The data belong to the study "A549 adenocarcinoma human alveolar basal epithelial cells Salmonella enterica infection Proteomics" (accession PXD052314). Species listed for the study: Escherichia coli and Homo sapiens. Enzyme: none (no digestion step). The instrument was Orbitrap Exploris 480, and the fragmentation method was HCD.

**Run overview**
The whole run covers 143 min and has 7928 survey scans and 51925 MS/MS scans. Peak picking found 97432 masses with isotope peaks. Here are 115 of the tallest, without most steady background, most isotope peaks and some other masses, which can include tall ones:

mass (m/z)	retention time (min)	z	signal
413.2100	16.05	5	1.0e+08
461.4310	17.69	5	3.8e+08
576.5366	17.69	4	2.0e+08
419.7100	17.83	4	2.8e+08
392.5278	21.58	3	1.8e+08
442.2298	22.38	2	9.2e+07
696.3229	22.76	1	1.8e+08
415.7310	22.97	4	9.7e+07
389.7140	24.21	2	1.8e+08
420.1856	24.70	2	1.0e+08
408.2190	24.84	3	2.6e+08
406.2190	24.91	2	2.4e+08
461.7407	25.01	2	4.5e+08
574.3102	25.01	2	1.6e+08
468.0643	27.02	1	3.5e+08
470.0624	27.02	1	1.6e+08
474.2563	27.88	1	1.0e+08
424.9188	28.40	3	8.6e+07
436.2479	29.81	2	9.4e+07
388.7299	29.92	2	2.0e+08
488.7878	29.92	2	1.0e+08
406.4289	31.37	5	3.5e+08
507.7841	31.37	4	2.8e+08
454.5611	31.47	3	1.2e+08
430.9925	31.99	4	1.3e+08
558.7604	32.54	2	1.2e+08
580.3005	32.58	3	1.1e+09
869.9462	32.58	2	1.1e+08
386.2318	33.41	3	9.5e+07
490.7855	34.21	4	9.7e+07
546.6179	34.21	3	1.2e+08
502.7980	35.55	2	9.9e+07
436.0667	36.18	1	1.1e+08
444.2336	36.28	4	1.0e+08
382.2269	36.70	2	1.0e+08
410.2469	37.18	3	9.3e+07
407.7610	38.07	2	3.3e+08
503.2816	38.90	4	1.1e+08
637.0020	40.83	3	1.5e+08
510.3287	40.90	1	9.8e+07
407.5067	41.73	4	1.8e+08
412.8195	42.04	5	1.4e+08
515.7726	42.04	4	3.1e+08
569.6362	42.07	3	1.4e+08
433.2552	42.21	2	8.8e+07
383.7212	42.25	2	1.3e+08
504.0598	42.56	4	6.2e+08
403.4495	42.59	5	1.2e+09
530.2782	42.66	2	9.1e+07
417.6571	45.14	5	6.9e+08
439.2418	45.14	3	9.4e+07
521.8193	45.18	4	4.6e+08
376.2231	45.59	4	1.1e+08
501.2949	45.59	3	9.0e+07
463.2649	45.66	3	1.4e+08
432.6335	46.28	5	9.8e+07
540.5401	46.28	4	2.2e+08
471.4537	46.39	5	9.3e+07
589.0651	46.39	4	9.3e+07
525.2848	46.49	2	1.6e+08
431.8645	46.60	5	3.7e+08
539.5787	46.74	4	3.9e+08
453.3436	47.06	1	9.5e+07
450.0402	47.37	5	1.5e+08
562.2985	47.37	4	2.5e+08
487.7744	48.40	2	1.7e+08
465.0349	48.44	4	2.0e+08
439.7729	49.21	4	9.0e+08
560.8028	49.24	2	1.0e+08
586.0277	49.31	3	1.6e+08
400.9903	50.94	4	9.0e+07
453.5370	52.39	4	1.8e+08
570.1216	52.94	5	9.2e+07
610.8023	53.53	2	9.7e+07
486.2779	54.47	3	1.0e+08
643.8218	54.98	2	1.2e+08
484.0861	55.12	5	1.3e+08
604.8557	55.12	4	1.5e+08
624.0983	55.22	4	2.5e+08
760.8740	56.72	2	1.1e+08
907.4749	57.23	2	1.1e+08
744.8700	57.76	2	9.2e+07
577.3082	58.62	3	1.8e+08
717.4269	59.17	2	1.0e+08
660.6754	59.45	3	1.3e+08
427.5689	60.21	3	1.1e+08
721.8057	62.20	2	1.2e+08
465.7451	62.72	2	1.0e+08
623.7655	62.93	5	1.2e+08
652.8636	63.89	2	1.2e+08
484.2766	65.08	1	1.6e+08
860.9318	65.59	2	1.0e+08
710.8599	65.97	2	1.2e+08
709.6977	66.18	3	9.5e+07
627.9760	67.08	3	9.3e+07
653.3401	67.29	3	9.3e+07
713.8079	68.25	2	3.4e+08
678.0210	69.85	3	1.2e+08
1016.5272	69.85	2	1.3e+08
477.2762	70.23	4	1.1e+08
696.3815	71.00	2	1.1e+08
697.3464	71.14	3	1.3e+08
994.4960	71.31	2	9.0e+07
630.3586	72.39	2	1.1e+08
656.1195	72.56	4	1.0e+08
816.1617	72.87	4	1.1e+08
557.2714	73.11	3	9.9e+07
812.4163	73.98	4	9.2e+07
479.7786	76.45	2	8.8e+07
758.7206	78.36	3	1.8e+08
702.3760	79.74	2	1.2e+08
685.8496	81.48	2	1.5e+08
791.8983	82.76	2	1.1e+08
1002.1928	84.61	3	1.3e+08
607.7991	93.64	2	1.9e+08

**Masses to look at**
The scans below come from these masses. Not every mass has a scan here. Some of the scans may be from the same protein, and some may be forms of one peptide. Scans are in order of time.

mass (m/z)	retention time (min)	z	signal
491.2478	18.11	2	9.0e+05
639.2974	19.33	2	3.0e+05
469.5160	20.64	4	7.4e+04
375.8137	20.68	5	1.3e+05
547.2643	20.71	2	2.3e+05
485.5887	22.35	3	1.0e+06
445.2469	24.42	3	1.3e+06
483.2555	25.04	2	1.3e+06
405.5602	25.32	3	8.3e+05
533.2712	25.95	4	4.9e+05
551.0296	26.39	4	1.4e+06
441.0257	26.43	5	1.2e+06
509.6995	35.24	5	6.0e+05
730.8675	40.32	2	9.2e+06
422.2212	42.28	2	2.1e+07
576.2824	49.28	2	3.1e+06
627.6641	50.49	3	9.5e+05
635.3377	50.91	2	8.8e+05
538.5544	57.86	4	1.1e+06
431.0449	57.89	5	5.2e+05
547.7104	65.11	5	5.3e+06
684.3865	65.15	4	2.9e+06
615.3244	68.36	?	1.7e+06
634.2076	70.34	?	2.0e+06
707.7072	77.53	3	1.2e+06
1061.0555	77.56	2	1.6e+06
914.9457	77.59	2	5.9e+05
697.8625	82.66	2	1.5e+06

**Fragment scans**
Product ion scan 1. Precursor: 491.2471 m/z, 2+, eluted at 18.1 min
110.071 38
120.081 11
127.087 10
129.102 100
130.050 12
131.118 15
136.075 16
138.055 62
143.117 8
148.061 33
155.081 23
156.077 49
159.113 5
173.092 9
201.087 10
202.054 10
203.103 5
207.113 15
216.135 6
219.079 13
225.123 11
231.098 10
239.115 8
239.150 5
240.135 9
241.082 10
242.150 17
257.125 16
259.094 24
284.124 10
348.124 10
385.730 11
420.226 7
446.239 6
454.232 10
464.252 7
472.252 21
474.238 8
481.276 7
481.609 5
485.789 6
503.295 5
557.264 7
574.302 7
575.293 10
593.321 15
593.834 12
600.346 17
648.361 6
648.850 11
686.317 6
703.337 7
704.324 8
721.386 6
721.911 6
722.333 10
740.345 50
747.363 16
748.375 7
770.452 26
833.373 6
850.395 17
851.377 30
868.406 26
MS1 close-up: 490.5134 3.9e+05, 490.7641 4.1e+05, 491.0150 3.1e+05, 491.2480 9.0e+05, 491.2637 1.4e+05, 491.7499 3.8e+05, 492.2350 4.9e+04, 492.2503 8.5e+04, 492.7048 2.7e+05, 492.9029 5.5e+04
Sequences that fit:
  IQKYATEE (90%)
Source protein: Ubiquitin-conjugating enzyme E2 H (UBE2H, P62256)
Peak annotations: y1 at 148.061, y6 at 740.345, y7 at 868.406, b2 at 242.150, y1-18 at 130.050, y2-18 at 259.094, y6-18 at 722.333, y7-18 at 850.395, y7-17 at 851.377, b2-17 at 225.123, internal QKY at 420.226, internal KYAT at 464.252, immonium Y at 136.075
Further peaks fit a co-eluting peptide: AM(ox)EAVKQGSATVGLKSKTH, charge 4, m/z 490.51; its peaks: y1 at 156.077, b2 at 219.079, y2 at 257.125, b3 at 348.124, y4 at 472.252, y5 at 600.346, y7 at 770.452

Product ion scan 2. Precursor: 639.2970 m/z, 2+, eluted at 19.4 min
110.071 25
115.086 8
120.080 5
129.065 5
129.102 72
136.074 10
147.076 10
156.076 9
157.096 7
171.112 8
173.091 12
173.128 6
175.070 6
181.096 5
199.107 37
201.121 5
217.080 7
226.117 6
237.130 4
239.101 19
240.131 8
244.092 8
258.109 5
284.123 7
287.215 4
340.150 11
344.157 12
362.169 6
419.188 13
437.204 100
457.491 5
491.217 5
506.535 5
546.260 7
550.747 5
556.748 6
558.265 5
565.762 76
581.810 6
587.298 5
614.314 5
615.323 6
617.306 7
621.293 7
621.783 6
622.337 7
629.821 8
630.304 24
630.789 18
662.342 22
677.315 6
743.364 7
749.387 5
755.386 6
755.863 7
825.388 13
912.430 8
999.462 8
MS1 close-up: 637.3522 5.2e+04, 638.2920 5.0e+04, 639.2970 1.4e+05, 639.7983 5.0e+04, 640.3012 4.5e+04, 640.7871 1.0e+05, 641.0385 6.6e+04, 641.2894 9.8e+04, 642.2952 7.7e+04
Sequences that fit: unknown

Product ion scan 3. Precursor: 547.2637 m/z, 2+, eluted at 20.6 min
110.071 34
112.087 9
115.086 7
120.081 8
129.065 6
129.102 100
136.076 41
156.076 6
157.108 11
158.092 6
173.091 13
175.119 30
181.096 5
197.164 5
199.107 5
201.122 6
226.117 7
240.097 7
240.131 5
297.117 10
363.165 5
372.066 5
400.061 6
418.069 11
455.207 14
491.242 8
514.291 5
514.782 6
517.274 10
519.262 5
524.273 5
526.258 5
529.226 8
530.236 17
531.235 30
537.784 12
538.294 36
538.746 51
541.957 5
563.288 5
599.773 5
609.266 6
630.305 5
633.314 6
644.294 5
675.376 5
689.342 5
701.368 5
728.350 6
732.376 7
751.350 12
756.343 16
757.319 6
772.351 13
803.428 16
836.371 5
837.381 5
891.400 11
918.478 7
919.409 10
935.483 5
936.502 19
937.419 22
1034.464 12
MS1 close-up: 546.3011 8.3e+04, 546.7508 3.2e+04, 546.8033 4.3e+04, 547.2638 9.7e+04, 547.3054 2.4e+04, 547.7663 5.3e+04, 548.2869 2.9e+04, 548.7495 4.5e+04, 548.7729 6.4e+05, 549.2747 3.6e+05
Sequences that fit:
  RGEGMPQYR (85%)
Source protein: DnaJ homolog subfamily A member 2 (DNAJA2, O60884)
Peak annotations: y1 at 175.119, y4 at 563.288, y6 at 751.350, y8 at 937.419, b5 at 531.235, b7 at 756.343, b8 at 919.409, y1-18 at 157.108, y1-17 at 158.092, a7 at 728.350, prec-17(2+) at 538.746, immonium R-17 at 112.087, immonium Y at 136.076

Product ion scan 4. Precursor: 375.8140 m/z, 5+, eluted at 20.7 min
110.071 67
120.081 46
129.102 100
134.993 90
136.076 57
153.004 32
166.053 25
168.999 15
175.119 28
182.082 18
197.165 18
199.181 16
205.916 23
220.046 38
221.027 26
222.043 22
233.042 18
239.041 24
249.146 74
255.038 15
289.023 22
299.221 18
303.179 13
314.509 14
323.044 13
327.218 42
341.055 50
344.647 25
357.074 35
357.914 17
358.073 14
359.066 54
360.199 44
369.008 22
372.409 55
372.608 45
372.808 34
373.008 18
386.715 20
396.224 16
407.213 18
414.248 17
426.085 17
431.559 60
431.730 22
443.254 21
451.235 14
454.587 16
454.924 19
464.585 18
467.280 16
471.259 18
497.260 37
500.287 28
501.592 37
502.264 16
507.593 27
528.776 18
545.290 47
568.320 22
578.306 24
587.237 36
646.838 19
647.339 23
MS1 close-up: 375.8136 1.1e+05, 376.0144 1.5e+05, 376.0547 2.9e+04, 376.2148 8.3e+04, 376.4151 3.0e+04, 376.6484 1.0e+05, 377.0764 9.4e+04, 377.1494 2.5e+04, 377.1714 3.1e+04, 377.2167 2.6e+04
Sequences that fit:
  KILEVHVDKGMKHGQR (99%)
Source protein: DnaJ homolog subfamily A member 2 (DNAJA2, O60884)
Peak annotations: y1 at 175.119, y2 at 303.179, y3 at 360.199, y4 at 497.260, y7(2+) at 407.213, y8(2+) at 471.259, y8(3+) at 314.509, y9(2+) at 528.776, y10(2+) at 578.306, y11(2+) at 646.838, y11(3+) at 431.559, y12(3+) at 464.585, y13(3+) at 507.593, y14(3+) at 545.290, b4-17 at 467.280, prec-17(5+) at 372.409, immonium H at 110.071, prec-17(5+) 13C at 372.608, prec-17(5+) 13C2 at 372.808, prec-17(5+) 13C3 at 373.008, y11(2+) 13C at 647.339

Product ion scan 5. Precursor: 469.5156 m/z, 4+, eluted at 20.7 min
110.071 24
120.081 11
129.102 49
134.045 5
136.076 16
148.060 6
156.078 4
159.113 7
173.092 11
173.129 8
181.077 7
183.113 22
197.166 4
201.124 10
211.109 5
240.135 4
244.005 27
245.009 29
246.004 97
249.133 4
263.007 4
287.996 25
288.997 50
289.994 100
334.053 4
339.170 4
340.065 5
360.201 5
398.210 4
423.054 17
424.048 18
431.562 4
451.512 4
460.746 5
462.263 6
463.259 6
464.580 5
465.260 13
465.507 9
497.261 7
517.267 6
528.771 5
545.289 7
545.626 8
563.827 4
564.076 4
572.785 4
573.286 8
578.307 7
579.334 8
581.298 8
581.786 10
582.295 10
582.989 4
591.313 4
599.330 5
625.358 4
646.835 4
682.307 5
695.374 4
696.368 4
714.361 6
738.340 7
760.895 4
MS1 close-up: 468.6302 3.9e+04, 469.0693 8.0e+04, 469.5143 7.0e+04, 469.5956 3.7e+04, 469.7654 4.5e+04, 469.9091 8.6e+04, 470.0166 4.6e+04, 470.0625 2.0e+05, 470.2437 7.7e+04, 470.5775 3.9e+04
The same neutral mass as scan 4, in a different charge state and at about the same time. The peaks in common include that scan's y3, y4, y9(2+), y10(2+), y11(2+), y11(3+), y12(3+) and y14(3+).
Sequences that fit:
  KILEVHVDKGMKHGQR (90%)
Source protein: DnaJ homolog subfamily A member 2 (DNAJA2, O60884)
Peak annotations: y3 at 360.201, y4 at 497.261, y4(2+) at 249.133, y5 at 625.358, y9(2+) at 528.771, y10(2+) at 578.307, y11(2+) at 646.835, y11(3+) at 431.562, y12(2+) at 696.368, y12(3+) at 464.580, y13(2+) at 760.895, y14(3+) at 545.289, y15(3+) at 582.989, prec-17(4+) at 465.260, immonium H at 110.071, prec-17(4+) 13C at 465.507, y14(3+) 13C at 545.626

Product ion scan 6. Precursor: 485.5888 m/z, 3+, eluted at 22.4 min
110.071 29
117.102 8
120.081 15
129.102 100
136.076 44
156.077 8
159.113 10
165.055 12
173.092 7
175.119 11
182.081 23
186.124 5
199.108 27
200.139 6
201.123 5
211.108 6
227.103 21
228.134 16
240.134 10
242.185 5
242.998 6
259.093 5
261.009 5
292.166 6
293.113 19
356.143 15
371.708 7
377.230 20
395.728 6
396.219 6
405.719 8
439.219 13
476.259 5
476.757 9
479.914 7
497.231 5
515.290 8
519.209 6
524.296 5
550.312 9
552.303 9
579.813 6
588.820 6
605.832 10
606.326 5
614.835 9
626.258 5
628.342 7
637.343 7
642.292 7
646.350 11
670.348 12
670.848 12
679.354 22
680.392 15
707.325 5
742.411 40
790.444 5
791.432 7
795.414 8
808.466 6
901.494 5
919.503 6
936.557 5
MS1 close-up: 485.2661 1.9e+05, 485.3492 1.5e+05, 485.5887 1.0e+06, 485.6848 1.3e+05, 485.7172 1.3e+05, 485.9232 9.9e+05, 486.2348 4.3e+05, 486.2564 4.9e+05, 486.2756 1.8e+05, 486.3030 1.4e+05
Sequences that fit:
  PEEYKQKIKEY (99%)
Source protein: Ubiquitin-conjugating enzyme E2 H (UBE2H, P62256)
Peak annotations: y1 at 182.081, y3 at 439.219, y4 at 552.303, y5 at 680.392, y7 at 936.557, y8(2+) at 550.312, y9(2+) at 614.835, y10(2+) at 679.354, b2 at 227.103, b3 at 356.143, b4 at 519.209, b10(2+) at 637.343, y2-18 at 293.113, y3-18(2+) at 211.108, y6-18 at 790.444, y6-17 at 791.432, y6-18(2+) at 395.728, y6-17(2+) at 396.219, y9-18(2+) at 605.832, y10-18(2+) at 670.348, b10-18(2+) at 628.342, a2 at 199.108, prec-17(3+) at 479.914, internal KI at 242.185, internal EE at 259.093, internal YK at 292.166, immonium Y at 136.076, y10-18(2+) 13C at 670.848

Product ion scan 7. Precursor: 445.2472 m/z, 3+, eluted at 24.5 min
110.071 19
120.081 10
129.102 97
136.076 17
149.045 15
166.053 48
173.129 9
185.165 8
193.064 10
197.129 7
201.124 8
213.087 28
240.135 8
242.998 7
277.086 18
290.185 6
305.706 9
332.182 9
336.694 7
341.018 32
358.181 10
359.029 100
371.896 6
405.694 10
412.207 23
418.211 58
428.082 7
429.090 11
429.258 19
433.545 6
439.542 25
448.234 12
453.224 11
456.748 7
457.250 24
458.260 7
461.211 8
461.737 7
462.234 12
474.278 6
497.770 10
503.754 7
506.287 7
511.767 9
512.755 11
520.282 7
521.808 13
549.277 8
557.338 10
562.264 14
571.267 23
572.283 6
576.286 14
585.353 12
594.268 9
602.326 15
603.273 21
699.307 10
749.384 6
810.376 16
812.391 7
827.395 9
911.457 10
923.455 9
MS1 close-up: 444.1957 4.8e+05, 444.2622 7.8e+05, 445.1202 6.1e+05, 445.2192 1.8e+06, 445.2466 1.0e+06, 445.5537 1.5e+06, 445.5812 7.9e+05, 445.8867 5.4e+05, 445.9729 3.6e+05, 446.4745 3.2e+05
Sequences that fit:
  SRNVKSLEKVCA (90%)
Source protein: Small ribosomal subunit protein uS10 (RPS20, P60866)
Peak annotations: y2 at 193.064, y5 at 549.277, y7 at 749.384, b3 at 358.181, b4 at 457.250, b5 at 585.353, b6(2+) at 336.694, b9(2+) at 521.808, a4 at 429.258

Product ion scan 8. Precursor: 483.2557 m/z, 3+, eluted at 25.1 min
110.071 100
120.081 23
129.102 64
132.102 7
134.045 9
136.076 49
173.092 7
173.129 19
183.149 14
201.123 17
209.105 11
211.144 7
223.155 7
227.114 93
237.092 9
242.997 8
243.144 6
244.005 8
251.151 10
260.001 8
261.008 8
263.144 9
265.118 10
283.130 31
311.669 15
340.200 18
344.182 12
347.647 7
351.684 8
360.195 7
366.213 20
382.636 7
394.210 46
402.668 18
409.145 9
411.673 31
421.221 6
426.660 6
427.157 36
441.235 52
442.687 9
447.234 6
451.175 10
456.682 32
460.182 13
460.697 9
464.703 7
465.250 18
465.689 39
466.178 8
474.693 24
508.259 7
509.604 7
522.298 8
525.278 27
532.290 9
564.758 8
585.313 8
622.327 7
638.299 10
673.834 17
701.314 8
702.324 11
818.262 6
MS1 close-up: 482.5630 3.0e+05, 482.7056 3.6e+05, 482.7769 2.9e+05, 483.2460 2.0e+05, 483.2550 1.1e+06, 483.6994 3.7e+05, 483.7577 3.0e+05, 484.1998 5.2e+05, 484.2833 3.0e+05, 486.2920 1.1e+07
Sequences that fit: unidentified

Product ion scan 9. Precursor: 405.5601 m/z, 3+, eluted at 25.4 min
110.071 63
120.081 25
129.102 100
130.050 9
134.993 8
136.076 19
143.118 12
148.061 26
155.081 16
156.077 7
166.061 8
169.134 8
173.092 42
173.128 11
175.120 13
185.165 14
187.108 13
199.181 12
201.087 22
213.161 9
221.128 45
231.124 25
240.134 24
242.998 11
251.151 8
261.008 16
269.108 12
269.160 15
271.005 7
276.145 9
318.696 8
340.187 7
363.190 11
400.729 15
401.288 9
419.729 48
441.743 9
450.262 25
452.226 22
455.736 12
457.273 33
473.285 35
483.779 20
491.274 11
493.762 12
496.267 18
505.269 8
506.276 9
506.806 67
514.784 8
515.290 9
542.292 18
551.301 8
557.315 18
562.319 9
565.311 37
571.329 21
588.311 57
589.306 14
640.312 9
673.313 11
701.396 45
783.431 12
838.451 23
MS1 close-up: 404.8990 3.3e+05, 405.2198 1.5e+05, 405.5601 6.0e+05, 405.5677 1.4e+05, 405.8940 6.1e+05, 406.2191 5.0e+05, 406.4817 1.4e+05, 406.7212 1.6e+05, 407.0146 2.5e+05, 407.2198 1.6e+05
Sequences that fit:
  TFKHLDGRQI (99%)
Source protein: DnaJ homolog subfamily A member 2 (DNAJA2, O60884)
Peak annotations: y4 at 473.285, y5 at 588.311, y6 at 701.396, y7 at 838.451, y7(2+) at 419.729, y8(2+) at 483.779, y9(2+) at 557.315, b9(2+) at 542.292, b4-18 at 496.267, b6-17(2+) at 363.190, a2 at 221.128, immonium H at 110.071, immonium F at 120.081

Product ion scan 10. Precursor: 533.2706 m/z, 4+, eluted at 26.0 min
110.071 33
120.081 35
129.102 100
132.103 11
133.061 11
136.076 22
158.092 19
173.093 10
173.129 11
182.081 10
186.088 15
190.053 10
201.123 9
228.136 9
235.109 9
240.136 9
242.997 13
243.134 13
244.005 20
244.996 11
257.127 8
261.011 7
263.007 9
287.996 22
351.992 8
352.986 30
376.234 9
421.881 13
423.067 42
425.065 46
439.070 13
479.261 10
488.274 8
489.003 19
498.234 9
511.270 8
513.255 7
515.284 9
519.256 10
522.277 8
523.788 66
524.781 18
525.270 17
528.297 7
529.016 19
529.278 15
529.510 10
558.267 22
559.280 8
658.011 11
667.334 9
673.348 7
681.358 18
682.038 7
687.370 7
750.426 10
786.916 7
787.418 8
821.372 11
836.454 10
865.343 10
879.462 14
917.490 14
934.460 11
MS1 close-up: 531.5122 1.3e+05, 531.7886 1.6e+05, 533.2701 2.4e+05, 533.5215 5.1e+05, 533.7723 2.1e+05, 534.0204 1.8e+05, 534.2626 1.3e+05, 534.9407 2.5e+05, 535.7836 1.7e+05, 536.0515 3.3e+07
Sequences that fit:
  KEYHPDKNPNAGDKFKEI (60%)
Source protein: DnaJ homolog subfamily A member 2 (DNAJA2, O60884), if the peptide is right
Peak annotations: y1 at 132.103, y7 at 836.454, y9(2+) at 511.270, y14(2+) at 786.916, b4 at 558.267, y2-18 at 243.134, b2-18 at 240.136, b8-17(2+) at 498.234, prec-17(4+) at 529.016, immonium H at 110.071, immonium F at 120.081, immonium Y at 136.076, y14(2+) 13C at 787.418

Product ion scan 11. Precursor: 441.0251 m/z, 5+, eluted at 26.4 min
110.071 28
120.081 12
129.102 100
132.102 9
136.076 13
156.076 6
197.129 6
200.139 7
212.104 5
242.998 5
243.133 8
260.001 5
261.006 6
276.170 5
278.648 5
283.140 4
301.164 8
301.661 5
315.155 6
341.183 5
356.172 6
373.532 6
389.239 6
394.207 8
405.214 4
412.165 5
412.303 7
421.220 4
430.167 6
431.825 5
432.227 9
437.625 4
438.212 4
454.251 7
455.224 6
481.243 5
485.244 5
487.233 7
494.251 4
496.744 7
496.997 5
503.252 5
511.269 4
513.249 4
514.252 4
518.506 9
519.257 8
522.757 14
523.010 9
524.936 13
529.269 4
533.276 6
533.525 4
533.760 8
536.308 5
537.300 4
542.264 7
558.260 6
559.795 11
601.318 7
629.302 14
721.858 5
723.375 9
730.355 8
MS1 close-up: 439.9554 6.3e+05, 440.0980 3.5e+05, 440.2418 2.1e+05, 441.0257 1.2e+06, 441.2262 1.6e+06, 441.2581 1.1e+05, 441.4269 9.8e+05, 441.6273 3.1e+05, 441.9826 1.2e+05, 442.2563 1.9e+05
Sequences that fit:
  AKEYHPDKNPNAGDKFKEI (99%)
Source protein: DnaJ homolog subfamily A member 2 (DNAJA2, O60884)
Peak annotations: y1 at 132.102, y3 at 389.239, y4 at 536.308, y8(2+) at 454.251, y9(2+) at 511.269, y9(3+) at 341.183, y10(2+) at 559.795, y10(3+) at 373.532, y14(3+) at 524.936, b2 at 200.139, b5 at 629.302, b5(2+) at 315.155, b8(2+) at 485.244, b9(2+) at 542.264, y2-18 at 243.133, prec-17(5+) at 437.625, internal PNA at 283.140, internal FKE at 405.214, internal PDKN at 455.224, immonium H at 110.071, immonium F at 120.081, immonium Y at 136.076

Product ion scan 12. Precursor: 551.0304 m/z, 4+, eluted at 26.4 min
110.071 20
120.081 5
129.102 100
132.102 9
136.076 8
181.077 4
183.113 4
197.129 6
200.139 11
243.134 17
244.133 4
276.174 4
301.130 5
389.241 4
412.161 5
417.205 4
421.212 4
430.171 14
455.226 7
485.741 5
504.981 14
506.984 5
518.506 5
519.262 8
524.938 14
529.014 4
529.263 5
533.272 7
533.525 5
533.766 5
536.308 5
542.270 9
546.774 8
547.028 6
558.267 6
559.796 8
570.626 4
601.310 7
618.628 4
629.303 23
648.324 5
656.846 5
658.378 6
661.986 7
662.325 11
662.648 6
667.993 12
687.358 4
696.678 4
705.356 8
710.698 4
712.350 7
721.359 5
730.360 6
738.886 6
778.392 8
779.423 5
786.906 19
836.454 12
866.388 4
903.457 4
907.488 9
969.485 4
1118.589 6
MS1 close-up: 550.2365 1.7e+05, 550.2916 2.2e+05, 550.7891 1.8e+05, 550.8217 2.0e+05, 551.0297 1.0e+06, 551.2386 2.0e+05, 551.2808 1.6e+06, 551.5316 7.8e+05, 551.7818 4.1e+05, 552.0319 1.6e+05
The same neutral mass as scan 11, at another charge and at about the same time. Shared peaks include scan 11's b2, b5, b9(2+), y1, y3, y4, y10(2+) and y14(3+).
Sequences that fit:
  AKEYHPDKNPNAGDKFKEI (99%)
Source protein: DnaJ homolog subfamily A member 2 (DNAJA2, O60884)
Peak annotations: y1 at 132.102, y3 at 389.241, y4 at 536.308, y6 at 779.423, y7 at 836.454, y8 at 907.488, y10 at 1118.589, y10(2+) at 559.796, y14(2+) at 786.906, y14(3+) at 524.938, y15(3+) at 570.626, y17(3+) at 667.993, y18(3+) at 710.698, y18(4+) at 533.272, b2 at 200.139, b5 at 629.303, b8 at 969.485, b9(2+) at 542.270, y2-18 at 243.134, y14-17(2+) at 778.392, b2-17 at 183.113, a5 at 601.310, prec-17(4+) at 546.774, internal YH at 301.130, internal EYH-18 at 412.161, internal KEY at 421.212, internal EYH at 430.171, internal PDKN at 455.226, internal KEYH at 558.267, immonium H at 110.071, immonium F at 120.081, immonium Y at 136.076, y18(4+) 13C at 533.525, prec-17(4+) 13C at 547.028

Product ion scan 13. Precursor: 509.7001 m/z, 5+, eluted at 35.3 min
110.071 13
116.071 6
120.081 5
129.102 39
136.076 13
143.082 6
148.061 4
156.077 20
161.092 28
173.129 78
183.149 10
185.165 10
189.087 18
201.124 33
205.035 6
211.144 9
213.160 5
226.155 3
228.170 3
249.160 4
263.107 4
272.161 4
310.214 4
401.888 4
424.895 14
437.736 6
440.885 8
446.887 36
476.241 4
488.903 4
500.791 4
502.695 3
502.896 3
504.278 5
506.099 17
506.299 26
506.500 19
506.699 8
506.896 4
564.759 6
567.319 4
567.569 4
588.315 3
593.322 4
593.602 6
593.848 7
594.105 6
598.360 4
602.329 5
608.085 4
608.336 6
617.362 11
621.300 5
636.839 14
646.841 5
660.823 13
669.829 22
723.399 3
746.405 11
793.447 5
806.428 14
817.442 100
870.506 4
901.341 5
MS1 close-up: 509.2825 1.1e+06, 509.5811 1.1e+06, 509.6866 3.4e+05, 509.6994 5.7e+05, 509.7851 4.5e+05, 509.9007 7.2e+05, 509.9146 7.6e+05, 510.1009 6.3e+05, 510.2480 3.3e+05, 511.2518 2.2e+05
Sequences that fit: none found
Part of the spectrum fits: TVAELRTVE, charge 2, m/z 509.28; its peaks: y1 at 148.061, b2 at 201.124, b3 at 272.161, y4 at 504.278, y5 at 617.362, y6 at 746.405, y7 at 817.442, b8 at 870.506

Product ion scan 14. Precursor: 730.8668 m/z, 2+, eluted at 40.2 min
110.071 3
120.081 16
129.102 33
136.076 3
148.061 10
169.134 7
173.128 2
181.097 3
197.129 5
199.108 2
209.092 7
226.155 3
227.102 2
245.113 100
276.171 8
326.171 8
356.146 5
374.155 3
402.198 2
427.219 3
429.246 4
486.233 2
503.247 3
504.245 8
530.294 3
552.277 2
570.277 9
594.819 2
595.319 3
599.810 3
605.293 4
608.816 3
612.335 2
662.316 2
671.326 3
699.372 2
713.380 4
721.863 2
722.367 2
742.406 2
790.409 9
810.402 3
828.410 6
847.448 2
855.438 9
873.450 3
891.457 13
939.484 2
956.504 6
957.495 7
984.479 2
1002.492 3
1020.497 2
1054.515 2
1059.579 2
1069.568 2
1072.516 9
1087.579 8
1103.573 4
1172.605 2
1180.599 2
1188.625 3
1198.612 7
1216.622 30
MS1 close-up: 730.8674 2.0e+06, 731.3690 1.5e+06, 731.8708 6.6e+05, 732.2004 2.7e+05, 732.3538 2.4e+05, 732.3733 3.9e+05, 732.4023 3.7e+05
Sequences that fit:
  (ac)-AFKDTGKTPVEPE (99%)
Source protein: Small ribosomal subunit protein uS10 (RPS20, P60866)
Peak annotations: y1 at 148.061, y2 at 245.113, y3 at 374.155, y5 at 570.277, y6 at 671.326, y9 at 957.495, y10 at 1072.516, b4 at 504.245, b5 at 605.293, b6 at 662.316, b7 at 790.409, b8 at 891.457, b10 at 1087.579, b11 at 1216.622, b11(2+) at 608.816, y2-18 at 227.102, y3-18 at 356.146, y9-18 at 939.484, y10-18 at 1054.515, b4-18 at 486.233, b8-18 at 873.450, b10-18 at 1069.568, b11-18 at 1198.612, b11-18(2+) at 599.810, a10 at 1059.579, a11 at 1188.625, prec-18(2+) at 721.863, internal PV-28 at 169.134, internal TP-18 at 181.097, internal PV at 197.129, internal TP at 199.108, internal FK at 276.171, internal PVE at 326.171, internal KDTG at 402.198, internal TPVE at 427.219, immonium F at 120.081, prec-18(2+) 13C at 722.367

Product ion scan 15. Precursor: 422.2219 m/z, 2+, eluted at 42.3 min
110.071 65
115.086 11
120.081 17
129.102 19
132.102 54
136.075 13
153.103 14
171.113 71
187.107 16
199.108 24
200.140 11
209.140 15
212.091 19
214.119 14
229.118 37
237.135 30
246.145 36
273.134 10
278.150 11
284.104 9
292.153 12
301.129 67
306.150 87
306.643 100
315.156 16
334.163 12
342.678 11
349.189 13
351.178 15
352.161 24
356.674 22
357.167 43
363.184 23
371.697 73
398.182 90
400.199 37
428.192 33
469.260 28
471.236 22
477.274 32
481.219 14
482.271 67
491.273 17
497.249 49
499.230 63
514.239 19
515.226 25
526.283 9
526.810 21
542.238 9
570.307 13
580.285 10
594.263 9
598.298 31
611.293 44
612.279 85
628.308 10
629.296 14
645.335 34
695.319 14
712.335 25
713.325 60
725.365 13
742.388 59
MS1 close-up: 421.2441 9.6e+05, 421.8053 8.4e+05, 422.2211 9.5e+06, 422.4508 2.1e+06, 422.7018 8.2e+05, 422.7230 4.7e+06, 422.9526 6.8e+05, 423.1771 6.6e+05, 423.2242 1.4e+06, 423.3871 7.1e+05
Sequences that fit:
  TPYHVNL (90%)
Peak annotations: y1 at 132.102, y2 at 246.145, y4 at 482.271, y5 at 645.335, y6 at 742.388, y6(2+) at 371.697, b2 at 199.108, b4 at 499.230, b5 at 598.298, b6 at 712.335, b6(2+) at 356.674, y2-17 at 229.118, y5-17 at 628.308, y6-17 at 725.365, y6-17(2+) at 363.184, b4-18 at 481.219, b5-18 at 580.285, b6-17 at 695.319, a2 at 171.113, a4 at 471.236, a5 at 570.307, internal HVN at 351.178, internal PYH at 398.182, internal YHV at 400.199, internal PYHV at 497.249, internal YHVN at 514.239, internal PYHVN at 611.293, immonium H at 110.071, immonium Y at 136.075

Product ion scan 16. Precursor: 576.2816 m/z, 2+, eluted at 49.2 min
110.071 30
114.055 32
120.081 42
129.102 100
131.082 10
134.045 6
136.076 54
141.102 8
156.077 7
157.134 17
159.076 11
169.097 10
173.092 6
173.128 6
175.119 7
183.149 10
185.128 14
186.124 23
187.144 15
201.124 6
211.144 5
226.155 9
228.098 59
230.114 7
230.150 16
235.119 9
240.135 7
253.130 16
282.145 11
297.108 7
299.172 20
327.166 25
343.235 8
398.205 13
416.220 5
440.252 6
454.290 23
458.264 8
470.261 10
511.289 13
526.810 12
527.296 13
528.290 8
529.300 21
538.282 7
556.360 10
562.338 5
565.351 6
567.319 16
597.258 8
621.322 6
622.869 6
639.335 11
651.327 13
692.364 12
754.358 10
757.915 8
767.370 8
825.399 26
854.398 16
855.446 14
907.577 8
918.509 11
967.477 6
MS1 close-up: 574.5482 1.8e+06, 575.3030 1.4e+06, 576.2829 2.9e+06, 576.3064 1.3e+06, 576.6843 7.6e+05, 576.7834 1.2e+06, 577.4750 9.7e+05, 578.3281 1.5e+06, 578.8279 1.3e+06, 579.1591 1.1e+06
Sequences that fit:
  (ac)-ANVADTKLYD (99%)
Source protein: DnaJ homolog subfamily A member 2 (DNAJA2, O60884)
Peak annotations: y1 at 134.045, y2 at 297.108, y4 at 538.282, y5 at 639.335, y6 at 754.358, y7 at 825.399, b1 at 114.055, b2 at 228.098, b3 at 327.166, b4 at 398.205, y5-18 at 621.322, b6-17 at 597.258, a3 at 299.172, internal TKL at 343.235, internal DTKL at 458.264, immonium Y at 136.076

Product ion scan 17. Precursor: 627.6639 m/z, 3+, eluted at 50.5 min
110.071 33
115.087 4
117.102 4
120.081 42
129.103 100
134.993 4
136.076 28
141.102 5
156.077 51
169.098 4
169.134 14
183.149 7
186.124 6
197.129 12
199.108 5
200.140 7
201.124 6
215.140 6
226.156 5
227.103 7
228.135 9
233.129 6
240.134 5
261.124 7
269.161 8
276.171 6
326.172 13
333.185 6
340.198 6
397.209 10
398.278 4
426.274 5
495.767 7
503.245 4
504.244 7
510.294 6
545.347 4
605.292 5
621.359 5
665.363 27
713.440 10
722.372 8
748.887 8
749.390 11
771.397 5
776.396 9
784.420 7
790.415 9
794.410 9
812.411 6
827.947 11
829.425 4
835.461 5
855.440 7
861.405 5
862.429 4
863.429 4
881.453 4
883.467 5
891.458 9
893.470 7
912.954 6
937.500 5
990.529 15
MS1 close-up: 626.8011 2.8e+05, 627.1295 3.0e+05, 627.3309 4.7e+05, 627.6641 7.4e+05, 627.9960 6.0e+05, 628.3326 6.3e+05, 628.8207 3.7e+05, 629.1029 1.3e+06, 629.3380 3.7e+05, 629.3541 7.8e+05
Relative to scan 14, the neutral mass is about 420.25 Da heavier. Recurring here: scan 14's b4, b5, b7 and b8. Moved by the same mass: scan 14's y2 to 665.363 (y6 here), y3 to 794.410 (y7 here), y5 to 990.529 (y9 here).
Sequences that fit:
  (ac)-AFKDTGKTPVEPEVAIH (99%)
Source protein: Small ribosomal subunit protein uS10 (RPS20, P60866)
Peak annotations: y1 at 156.077, y2 at 269.161, y3 at 340.198, y6 at 665.363, y6(2+) at 333.185, y7 at 794.410, y8 at 893.470, y9 at 990.529, y9(2+) at 495.767, b2 at 261.124, b4 at 504.244, b5 at 605.292, b7 at 790.415, b8 at 891.458, b14(2+) at 771.397, y7-18 at 776.396, a2 at 233.129, internal PVE at 326.172, internal PEVA at 397.209, internal KTPV at 426.274, internal PEVAI at 510.294, immonium H at 110.071, immonium F at 120.081

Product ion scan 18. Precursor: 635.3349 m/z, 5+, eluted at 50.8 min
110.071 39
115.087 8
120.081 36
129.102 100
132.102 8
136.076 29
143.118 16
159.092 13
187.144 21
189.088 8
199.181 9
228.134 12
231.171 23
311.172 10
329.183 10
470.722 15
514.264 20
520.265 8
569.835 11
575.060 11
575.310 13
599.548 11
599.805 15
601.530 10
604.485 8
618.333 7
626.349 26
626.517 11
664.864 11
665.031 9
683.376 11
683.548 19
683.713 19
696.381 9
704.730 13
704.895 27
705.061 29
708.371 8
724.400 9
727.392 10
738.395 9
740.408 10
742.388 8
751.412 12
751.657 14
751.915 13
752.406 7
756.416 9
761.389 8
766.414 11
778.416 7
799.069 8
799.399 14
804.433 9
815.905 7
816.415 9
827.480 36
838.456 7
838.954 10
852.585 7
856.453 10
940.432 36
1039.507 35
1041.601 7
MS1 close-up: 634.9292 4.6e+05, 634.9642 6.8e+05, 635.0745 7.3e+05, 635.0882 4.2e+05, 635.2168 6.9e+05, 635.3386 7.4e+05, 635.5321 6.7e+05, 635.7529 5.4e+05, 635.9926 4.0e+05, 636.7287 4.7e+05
Sequences that fit: not identified

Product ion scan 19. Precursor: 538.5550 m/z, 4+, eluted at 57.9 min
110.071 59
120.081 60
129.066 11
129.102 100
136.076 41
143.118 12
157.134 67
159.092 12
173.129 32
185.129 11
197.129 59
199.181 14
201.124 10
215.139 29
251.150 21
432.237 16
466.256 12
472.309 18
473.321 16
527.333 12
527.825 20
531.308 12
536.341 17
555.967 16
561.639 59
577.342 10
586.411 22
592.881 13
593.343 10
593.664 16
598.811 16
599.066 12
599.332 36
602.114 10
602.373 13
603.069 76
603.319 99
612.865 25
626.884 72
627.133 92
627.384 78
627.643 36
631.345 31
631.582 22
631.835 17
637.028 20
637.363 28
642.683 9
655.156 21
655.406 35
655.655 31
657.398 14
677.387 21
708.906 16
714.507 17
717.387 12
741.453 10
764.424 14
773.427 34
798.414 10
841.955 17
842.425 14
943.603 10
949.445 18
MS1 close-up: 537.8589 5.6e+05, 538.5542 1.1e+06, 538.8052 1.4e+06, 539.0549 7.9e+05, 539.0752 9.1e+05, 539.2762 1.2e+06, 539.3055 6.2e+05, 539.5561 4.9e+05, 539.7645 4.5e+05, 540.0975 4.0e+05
Sequences that fit:
  ELLLHECELQTQKLGRKI (99%)
Source protein: SEC14-like protein 4 (SEC14L4, Q9UDX3)
Peak annotations: y4 at 473.321, y5 at 586.411, y6 at 714.507, y8 at 943.603, y8(2+) at 472.309, y9(2+) at 536.341, y10(2+) at 592.881, y11(2+) at 657.398, y12(2+) at 708.906, y13(2+) at 773.427, y14(2+) at 841.955, y14(3+) at 561.639, y15(3+) at 599.332, y16(3+) at 637.028, b16(3+) at 631.345, y9-18(2+) at 527.333, y9-17(2+) at 527.825, y13-18(2+) at 764.424, b6-18 at 717.387, b8-18 at 949.445, a2 at 215.139, immonium H at 110.071, y16(3+) 13C at 637.363

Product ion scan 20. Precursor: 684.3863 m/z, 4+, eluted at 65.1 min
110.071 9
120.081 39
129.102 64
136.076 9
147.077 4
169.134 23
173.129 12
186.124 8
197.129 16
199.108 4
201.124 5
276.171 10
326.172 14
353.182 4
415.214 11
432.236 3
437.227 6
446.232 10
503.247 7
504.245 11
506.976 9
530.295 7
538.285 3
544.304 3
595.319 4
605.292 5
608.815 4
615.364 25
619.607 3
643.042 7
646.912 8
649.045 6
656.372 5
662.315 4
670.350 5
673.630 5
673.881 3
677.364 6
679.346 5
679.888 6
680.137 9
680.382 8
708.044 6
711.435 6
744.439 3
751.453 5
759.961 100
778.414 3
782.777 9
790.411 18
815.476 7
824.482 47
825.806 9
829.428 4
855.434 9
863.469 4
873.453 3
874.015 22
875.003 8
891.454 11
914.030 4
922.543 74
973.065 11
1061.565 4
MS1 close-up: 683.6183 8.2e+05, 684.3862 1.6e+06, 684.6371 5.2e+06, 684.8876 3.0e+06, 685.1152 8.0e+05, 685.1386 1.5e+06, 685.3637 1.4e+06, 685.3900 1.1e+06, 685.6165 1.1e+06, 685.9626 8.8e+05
Relative to scan 17, this peptide measures about 853.55 Da heavier. Recurring here: scan 17's b4, b5, b7 and b8. Moved by the same mass, divided by the ion's charge: scan 17's y6(2+) to 759.961 (y13(2+) here), y9(2+) to 922.543 (y16(2+) here).
Sequences that fit:
  (ac)-AFKDTGKTPVEPEVAIHRIRITLT (99%)
Source protein: Small ribosomal subunit protein uS10 (RPS20, P60866)
Peak annotations: y11(2+) at 646.912, y12(2+) at 711.435, y13(2+) at 759.961, y13(3+) at 506.976, y14(2+) at 824.482, y15(2+) at 874.015, y16(2+) at 922.543, y16(3+) at 615.364, y17(2+) at 973.065, y17(3+) at 649.045, y20(3+) at 744.439, y21(3+) at 782.777, b4 at 504.245, b5 at 605.292, b6 at 662.315, b7 at 790.411, b8 at 891.454, b8(2+) at 446.232, b11(2+) at 608.815, b15(3+) at 538.285, y13-17(2+) at 751.453, y14-18(2+) at 815.476, y16-17(2+) at 914.030, b8-18 at 873.453, b8-18(2+) at 437.227, a8 at 863.469, prec-18(4+) at 679.888, prec-17(4+) at 680.137, internal PV-28 at 169.134, internal GK at 186.124, internal PV at 197.129, internal TP at 199.108, internal FK at 276.171, internal PVE at 326.172, immonium H at 110.071, immonium F at 120.081, prec-17(4+) 13C at 680.382

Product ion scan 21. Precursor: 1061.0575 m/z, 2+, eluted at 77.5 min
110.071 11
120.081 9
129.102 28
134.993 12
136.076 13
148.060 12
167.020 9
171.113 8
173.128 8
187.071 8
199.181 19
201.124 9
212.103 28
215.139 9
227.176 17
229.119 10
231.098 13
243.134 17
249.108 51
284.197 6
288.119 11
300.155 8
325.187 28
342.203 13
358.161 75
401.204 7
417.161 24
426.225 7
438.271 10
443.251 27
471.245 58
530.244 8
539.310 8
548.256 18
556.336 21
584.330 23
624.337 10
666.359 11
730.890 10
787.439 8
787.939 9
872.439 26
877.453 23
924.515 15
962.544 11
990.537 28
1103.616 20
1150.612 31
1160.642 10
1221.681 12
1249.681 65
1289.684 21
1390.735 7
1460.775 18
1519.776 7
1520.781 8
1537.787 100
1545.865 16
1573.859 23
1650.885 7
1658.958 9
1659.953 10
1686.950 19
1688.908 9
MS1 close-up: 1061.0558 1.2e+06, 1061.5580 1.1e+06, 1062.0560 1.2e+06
Sequences that fit:
  LEDLLPSRPEVPNIIGETE (99%)
Source protein: DnaJ homolog subfamily A member 2 (DNAJA2, O60884)
Peak annotations: y1 at 148.060, y2 at 249.108, y5 at 548.256, y8 at 872.439, y14 at 1537.787, y15 at 1650.885, b2 at 243.134, b3 at 358.161, b4 at 471.245, b5 at 584.330, b8 at 924.515, b10 at 1150.612, b11 at 1249.681, b13 at 1460.775, b13(2+) at 730.890, b14 at 1573.859, b14(2+) at 787.439, b15 at 1686.950, y2-18 at 231.098, y4-18 at 417.161, y5-18 at 530.244, y14-18 at 1519.776, a2 at 215.139, a4 at 443.251, a5 at 556.336, a11 at 1221.681, a14 at 1545.865, a15 at 1658.958, internal IG at 171.113, internal GE at 187.071, internal LL-28 at 199.181, internal DL-28 at 201.124, internal PN at 212.103, internal LL at 227.176, internal DL at 229.119, internal IIG at 284.197, internal GET at 288.119, internal IGE at 300.155, internal PNI at 325.187, internal DLL at 342.203, internal IGET at 401.204, internal PNII at 438.271, internal PNIIGE at 624.337, internal PSRPEV at 666.359, b14(2+) 13C at 787.939, y14-18 13C at 1520.781, a15 13C at 1659.953

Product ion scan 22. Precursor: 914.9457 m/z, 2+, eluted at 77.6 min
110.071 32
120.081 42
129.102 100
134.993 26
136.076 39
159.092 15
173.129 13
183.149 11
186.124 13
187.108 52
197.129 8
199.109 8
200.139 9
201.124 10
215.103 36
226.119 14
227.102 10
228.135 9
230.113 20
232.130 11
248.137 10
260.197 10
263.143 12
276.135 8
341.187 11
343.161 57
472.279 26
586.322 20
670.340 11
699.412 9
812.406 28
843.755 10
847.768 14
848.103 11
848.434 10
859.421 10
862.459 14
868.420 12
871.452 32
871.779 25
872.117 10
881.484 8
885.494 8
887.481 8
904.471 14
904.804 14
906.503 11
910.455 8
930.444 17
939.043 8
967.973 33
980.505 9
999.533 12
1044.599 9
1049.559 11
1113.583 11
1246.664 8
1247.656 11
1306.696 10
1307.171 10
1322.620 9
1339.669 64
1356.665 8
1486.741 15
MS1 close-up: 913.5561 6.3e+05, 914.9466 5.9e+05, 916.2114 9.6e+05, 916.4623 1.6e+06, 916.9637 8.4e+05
Sequences that fit:
  DVQFPENNWINPDKL (99%)
Source protein: DnaJ homolog subfamily A member 2 (DNAJA2, O60884)
Peak annotations: y2 at 260.197, y4 at 472.279, y5 at 586.322, y6 at 699.412, y7 at 885.494, y8 at 999.533, y9 at 1113.583, y11 at 1339.669, y11(2+) at 670.340, y12 at 1486.741, b2 at 215.103, b3 at 343.161, y14-18(2+) at 848.434, a2 at 187.108, immonium F at 120.081, immonium W at 159.092

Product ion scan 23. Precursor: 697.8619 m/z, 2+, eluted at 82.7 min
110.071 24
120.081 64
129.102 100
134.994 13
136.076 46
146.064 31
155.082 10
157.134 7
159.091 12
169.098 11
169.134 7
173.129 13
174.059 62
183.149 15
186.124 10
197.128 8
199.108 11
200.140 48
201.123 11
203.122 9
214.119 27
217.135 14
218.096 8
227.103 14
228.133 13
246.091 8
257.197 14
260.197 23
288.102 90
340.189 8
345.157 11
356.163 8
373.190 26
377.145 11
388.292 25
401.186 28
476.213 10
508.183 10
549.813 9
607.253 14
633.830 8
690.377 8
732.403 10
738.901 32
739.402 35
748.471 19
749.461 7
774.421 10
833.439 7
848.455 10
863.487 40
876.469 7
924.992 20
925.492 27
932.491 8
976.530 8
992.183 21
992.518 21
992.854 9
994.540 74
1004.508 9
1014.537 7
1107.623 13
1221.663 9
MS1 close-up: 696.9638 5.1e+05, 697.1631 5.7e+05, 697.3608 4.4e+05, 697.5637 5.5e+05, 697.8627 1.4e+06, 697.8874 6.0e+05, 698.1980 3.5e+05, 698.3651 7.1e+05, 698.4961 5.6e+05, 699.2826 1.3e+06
Sequences that fit:
  (ac)-MNIMDFNVKKL (99%)
Source protein: Endophilin-B1 (SH3GLB1, Q9Y371)
Peak annotations: y2 at 260.197, y3 at 388.292, y6 at 748.471, y8 at 994.540, y9 at 1107.623, y10 at 1221.663, b1 at 174.059, b2 at 288.102, b3 at 401.186, y8-18 at 976.530, a1 at 146.064, a3 at 373.190, internal DFN at 377.145, internal DFNV at 476.213, internal MDFN at 508.183, immonium F at 120.081

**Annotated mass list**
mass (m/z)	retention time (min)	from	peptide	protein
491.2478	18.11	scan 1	IQKYATEE	UBE2H
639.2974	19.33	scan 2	unlabelled	-
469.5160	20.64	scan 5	KILEVHVDKGMKHGQR	DNAJA2
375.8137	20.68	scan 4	KILEVHVDKGMKHGQR	DNAJA2
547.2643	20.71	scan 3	RGEGMPQYR	DNAJA2
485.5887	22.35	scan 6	PEEYKQKIKEY	UBE2H
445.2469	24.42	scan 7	SRNVKSLEKVCA	RPS20
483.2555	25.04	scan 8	unlabelled	-
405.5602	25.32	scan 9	TFKHLDGRQI	DNAJA2
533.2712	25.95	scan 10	KEYHPDKNPNAGDKFKEI (uncertain)	DNAJA2, if the peptide is right
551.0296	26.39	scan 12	AKEYHPDKNPNAGDKFKEI	DNAJA2
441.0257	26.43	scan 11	AKEYHPDKNPNAGDKFKEI	DNAJA2
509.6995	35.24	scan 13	unlabelled	-
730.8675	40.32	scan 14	(ac)-AFKDTGKTPVEPE	RPS20
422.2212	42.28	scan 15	TPYHVNL	-
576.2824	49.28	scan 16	(ac)-ANVADTKLYD	DNAJA2
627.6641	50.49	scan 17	(ac)-AFKDTGKTPVEPEVAIH	RPS20
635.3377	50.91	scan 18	unlabelled	-
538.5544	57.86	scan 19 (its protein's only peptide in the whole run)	ELLLHECELQTQKLGRKI	SEC14L4 (rests on one peptide)
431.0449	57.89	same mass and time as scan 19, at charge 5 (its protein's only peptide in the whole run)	ELLLHECELQTQKLGRKI	SEC14L4 (rests on one peptide)
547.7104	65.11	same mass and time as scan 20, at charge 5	(ac)-AFKDTGKTPVEPEVAIHRIRITLT	RPS20
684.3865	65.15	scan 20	(ac)-AFKDTGKTPVEPEVAIHRIRITLT	RPS20
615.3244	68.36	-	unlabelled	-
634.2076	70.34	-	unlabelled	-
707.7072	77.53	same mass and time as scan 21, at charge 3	LEDLLPSRPEVPNIIGETE	DNAJA2
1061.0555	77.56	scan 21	LEDLLPSRPEVPNIIGETE	DNAJA2
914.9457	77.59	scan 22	DVQFPENNWINPDKL	DNAJA2
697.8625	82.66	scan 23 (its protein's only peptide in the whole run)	(ac)-MNIMDFNVKKL	SH3GLB1 (rests on one peptide)

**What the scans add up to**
- Scans 1 and 6: 2 peptides of Ubiquitin-conjugating enzyme E2 H (UBE2H, P62256). These scans cover residues 134-152 of its 183 residues.
- Scans 3, 4, 5, 9, 11, 12, 16, 21 and 22: 7 peptides of DnaJ homolog subfamily A member 2 (DNAJA2, O60884). These scans cover residues 2-11, 32-50, 215-230, 285-294, 313-321, 334-348 and 351-369 of its 412 residues. Scan 10 may belong here too.
- Scans 7, 14, 17 and 20: 4 peptides of Small ribosomal subunit protein uS10 (RPS20, P60866). These scans cover residues 2-37 of its 119 residues.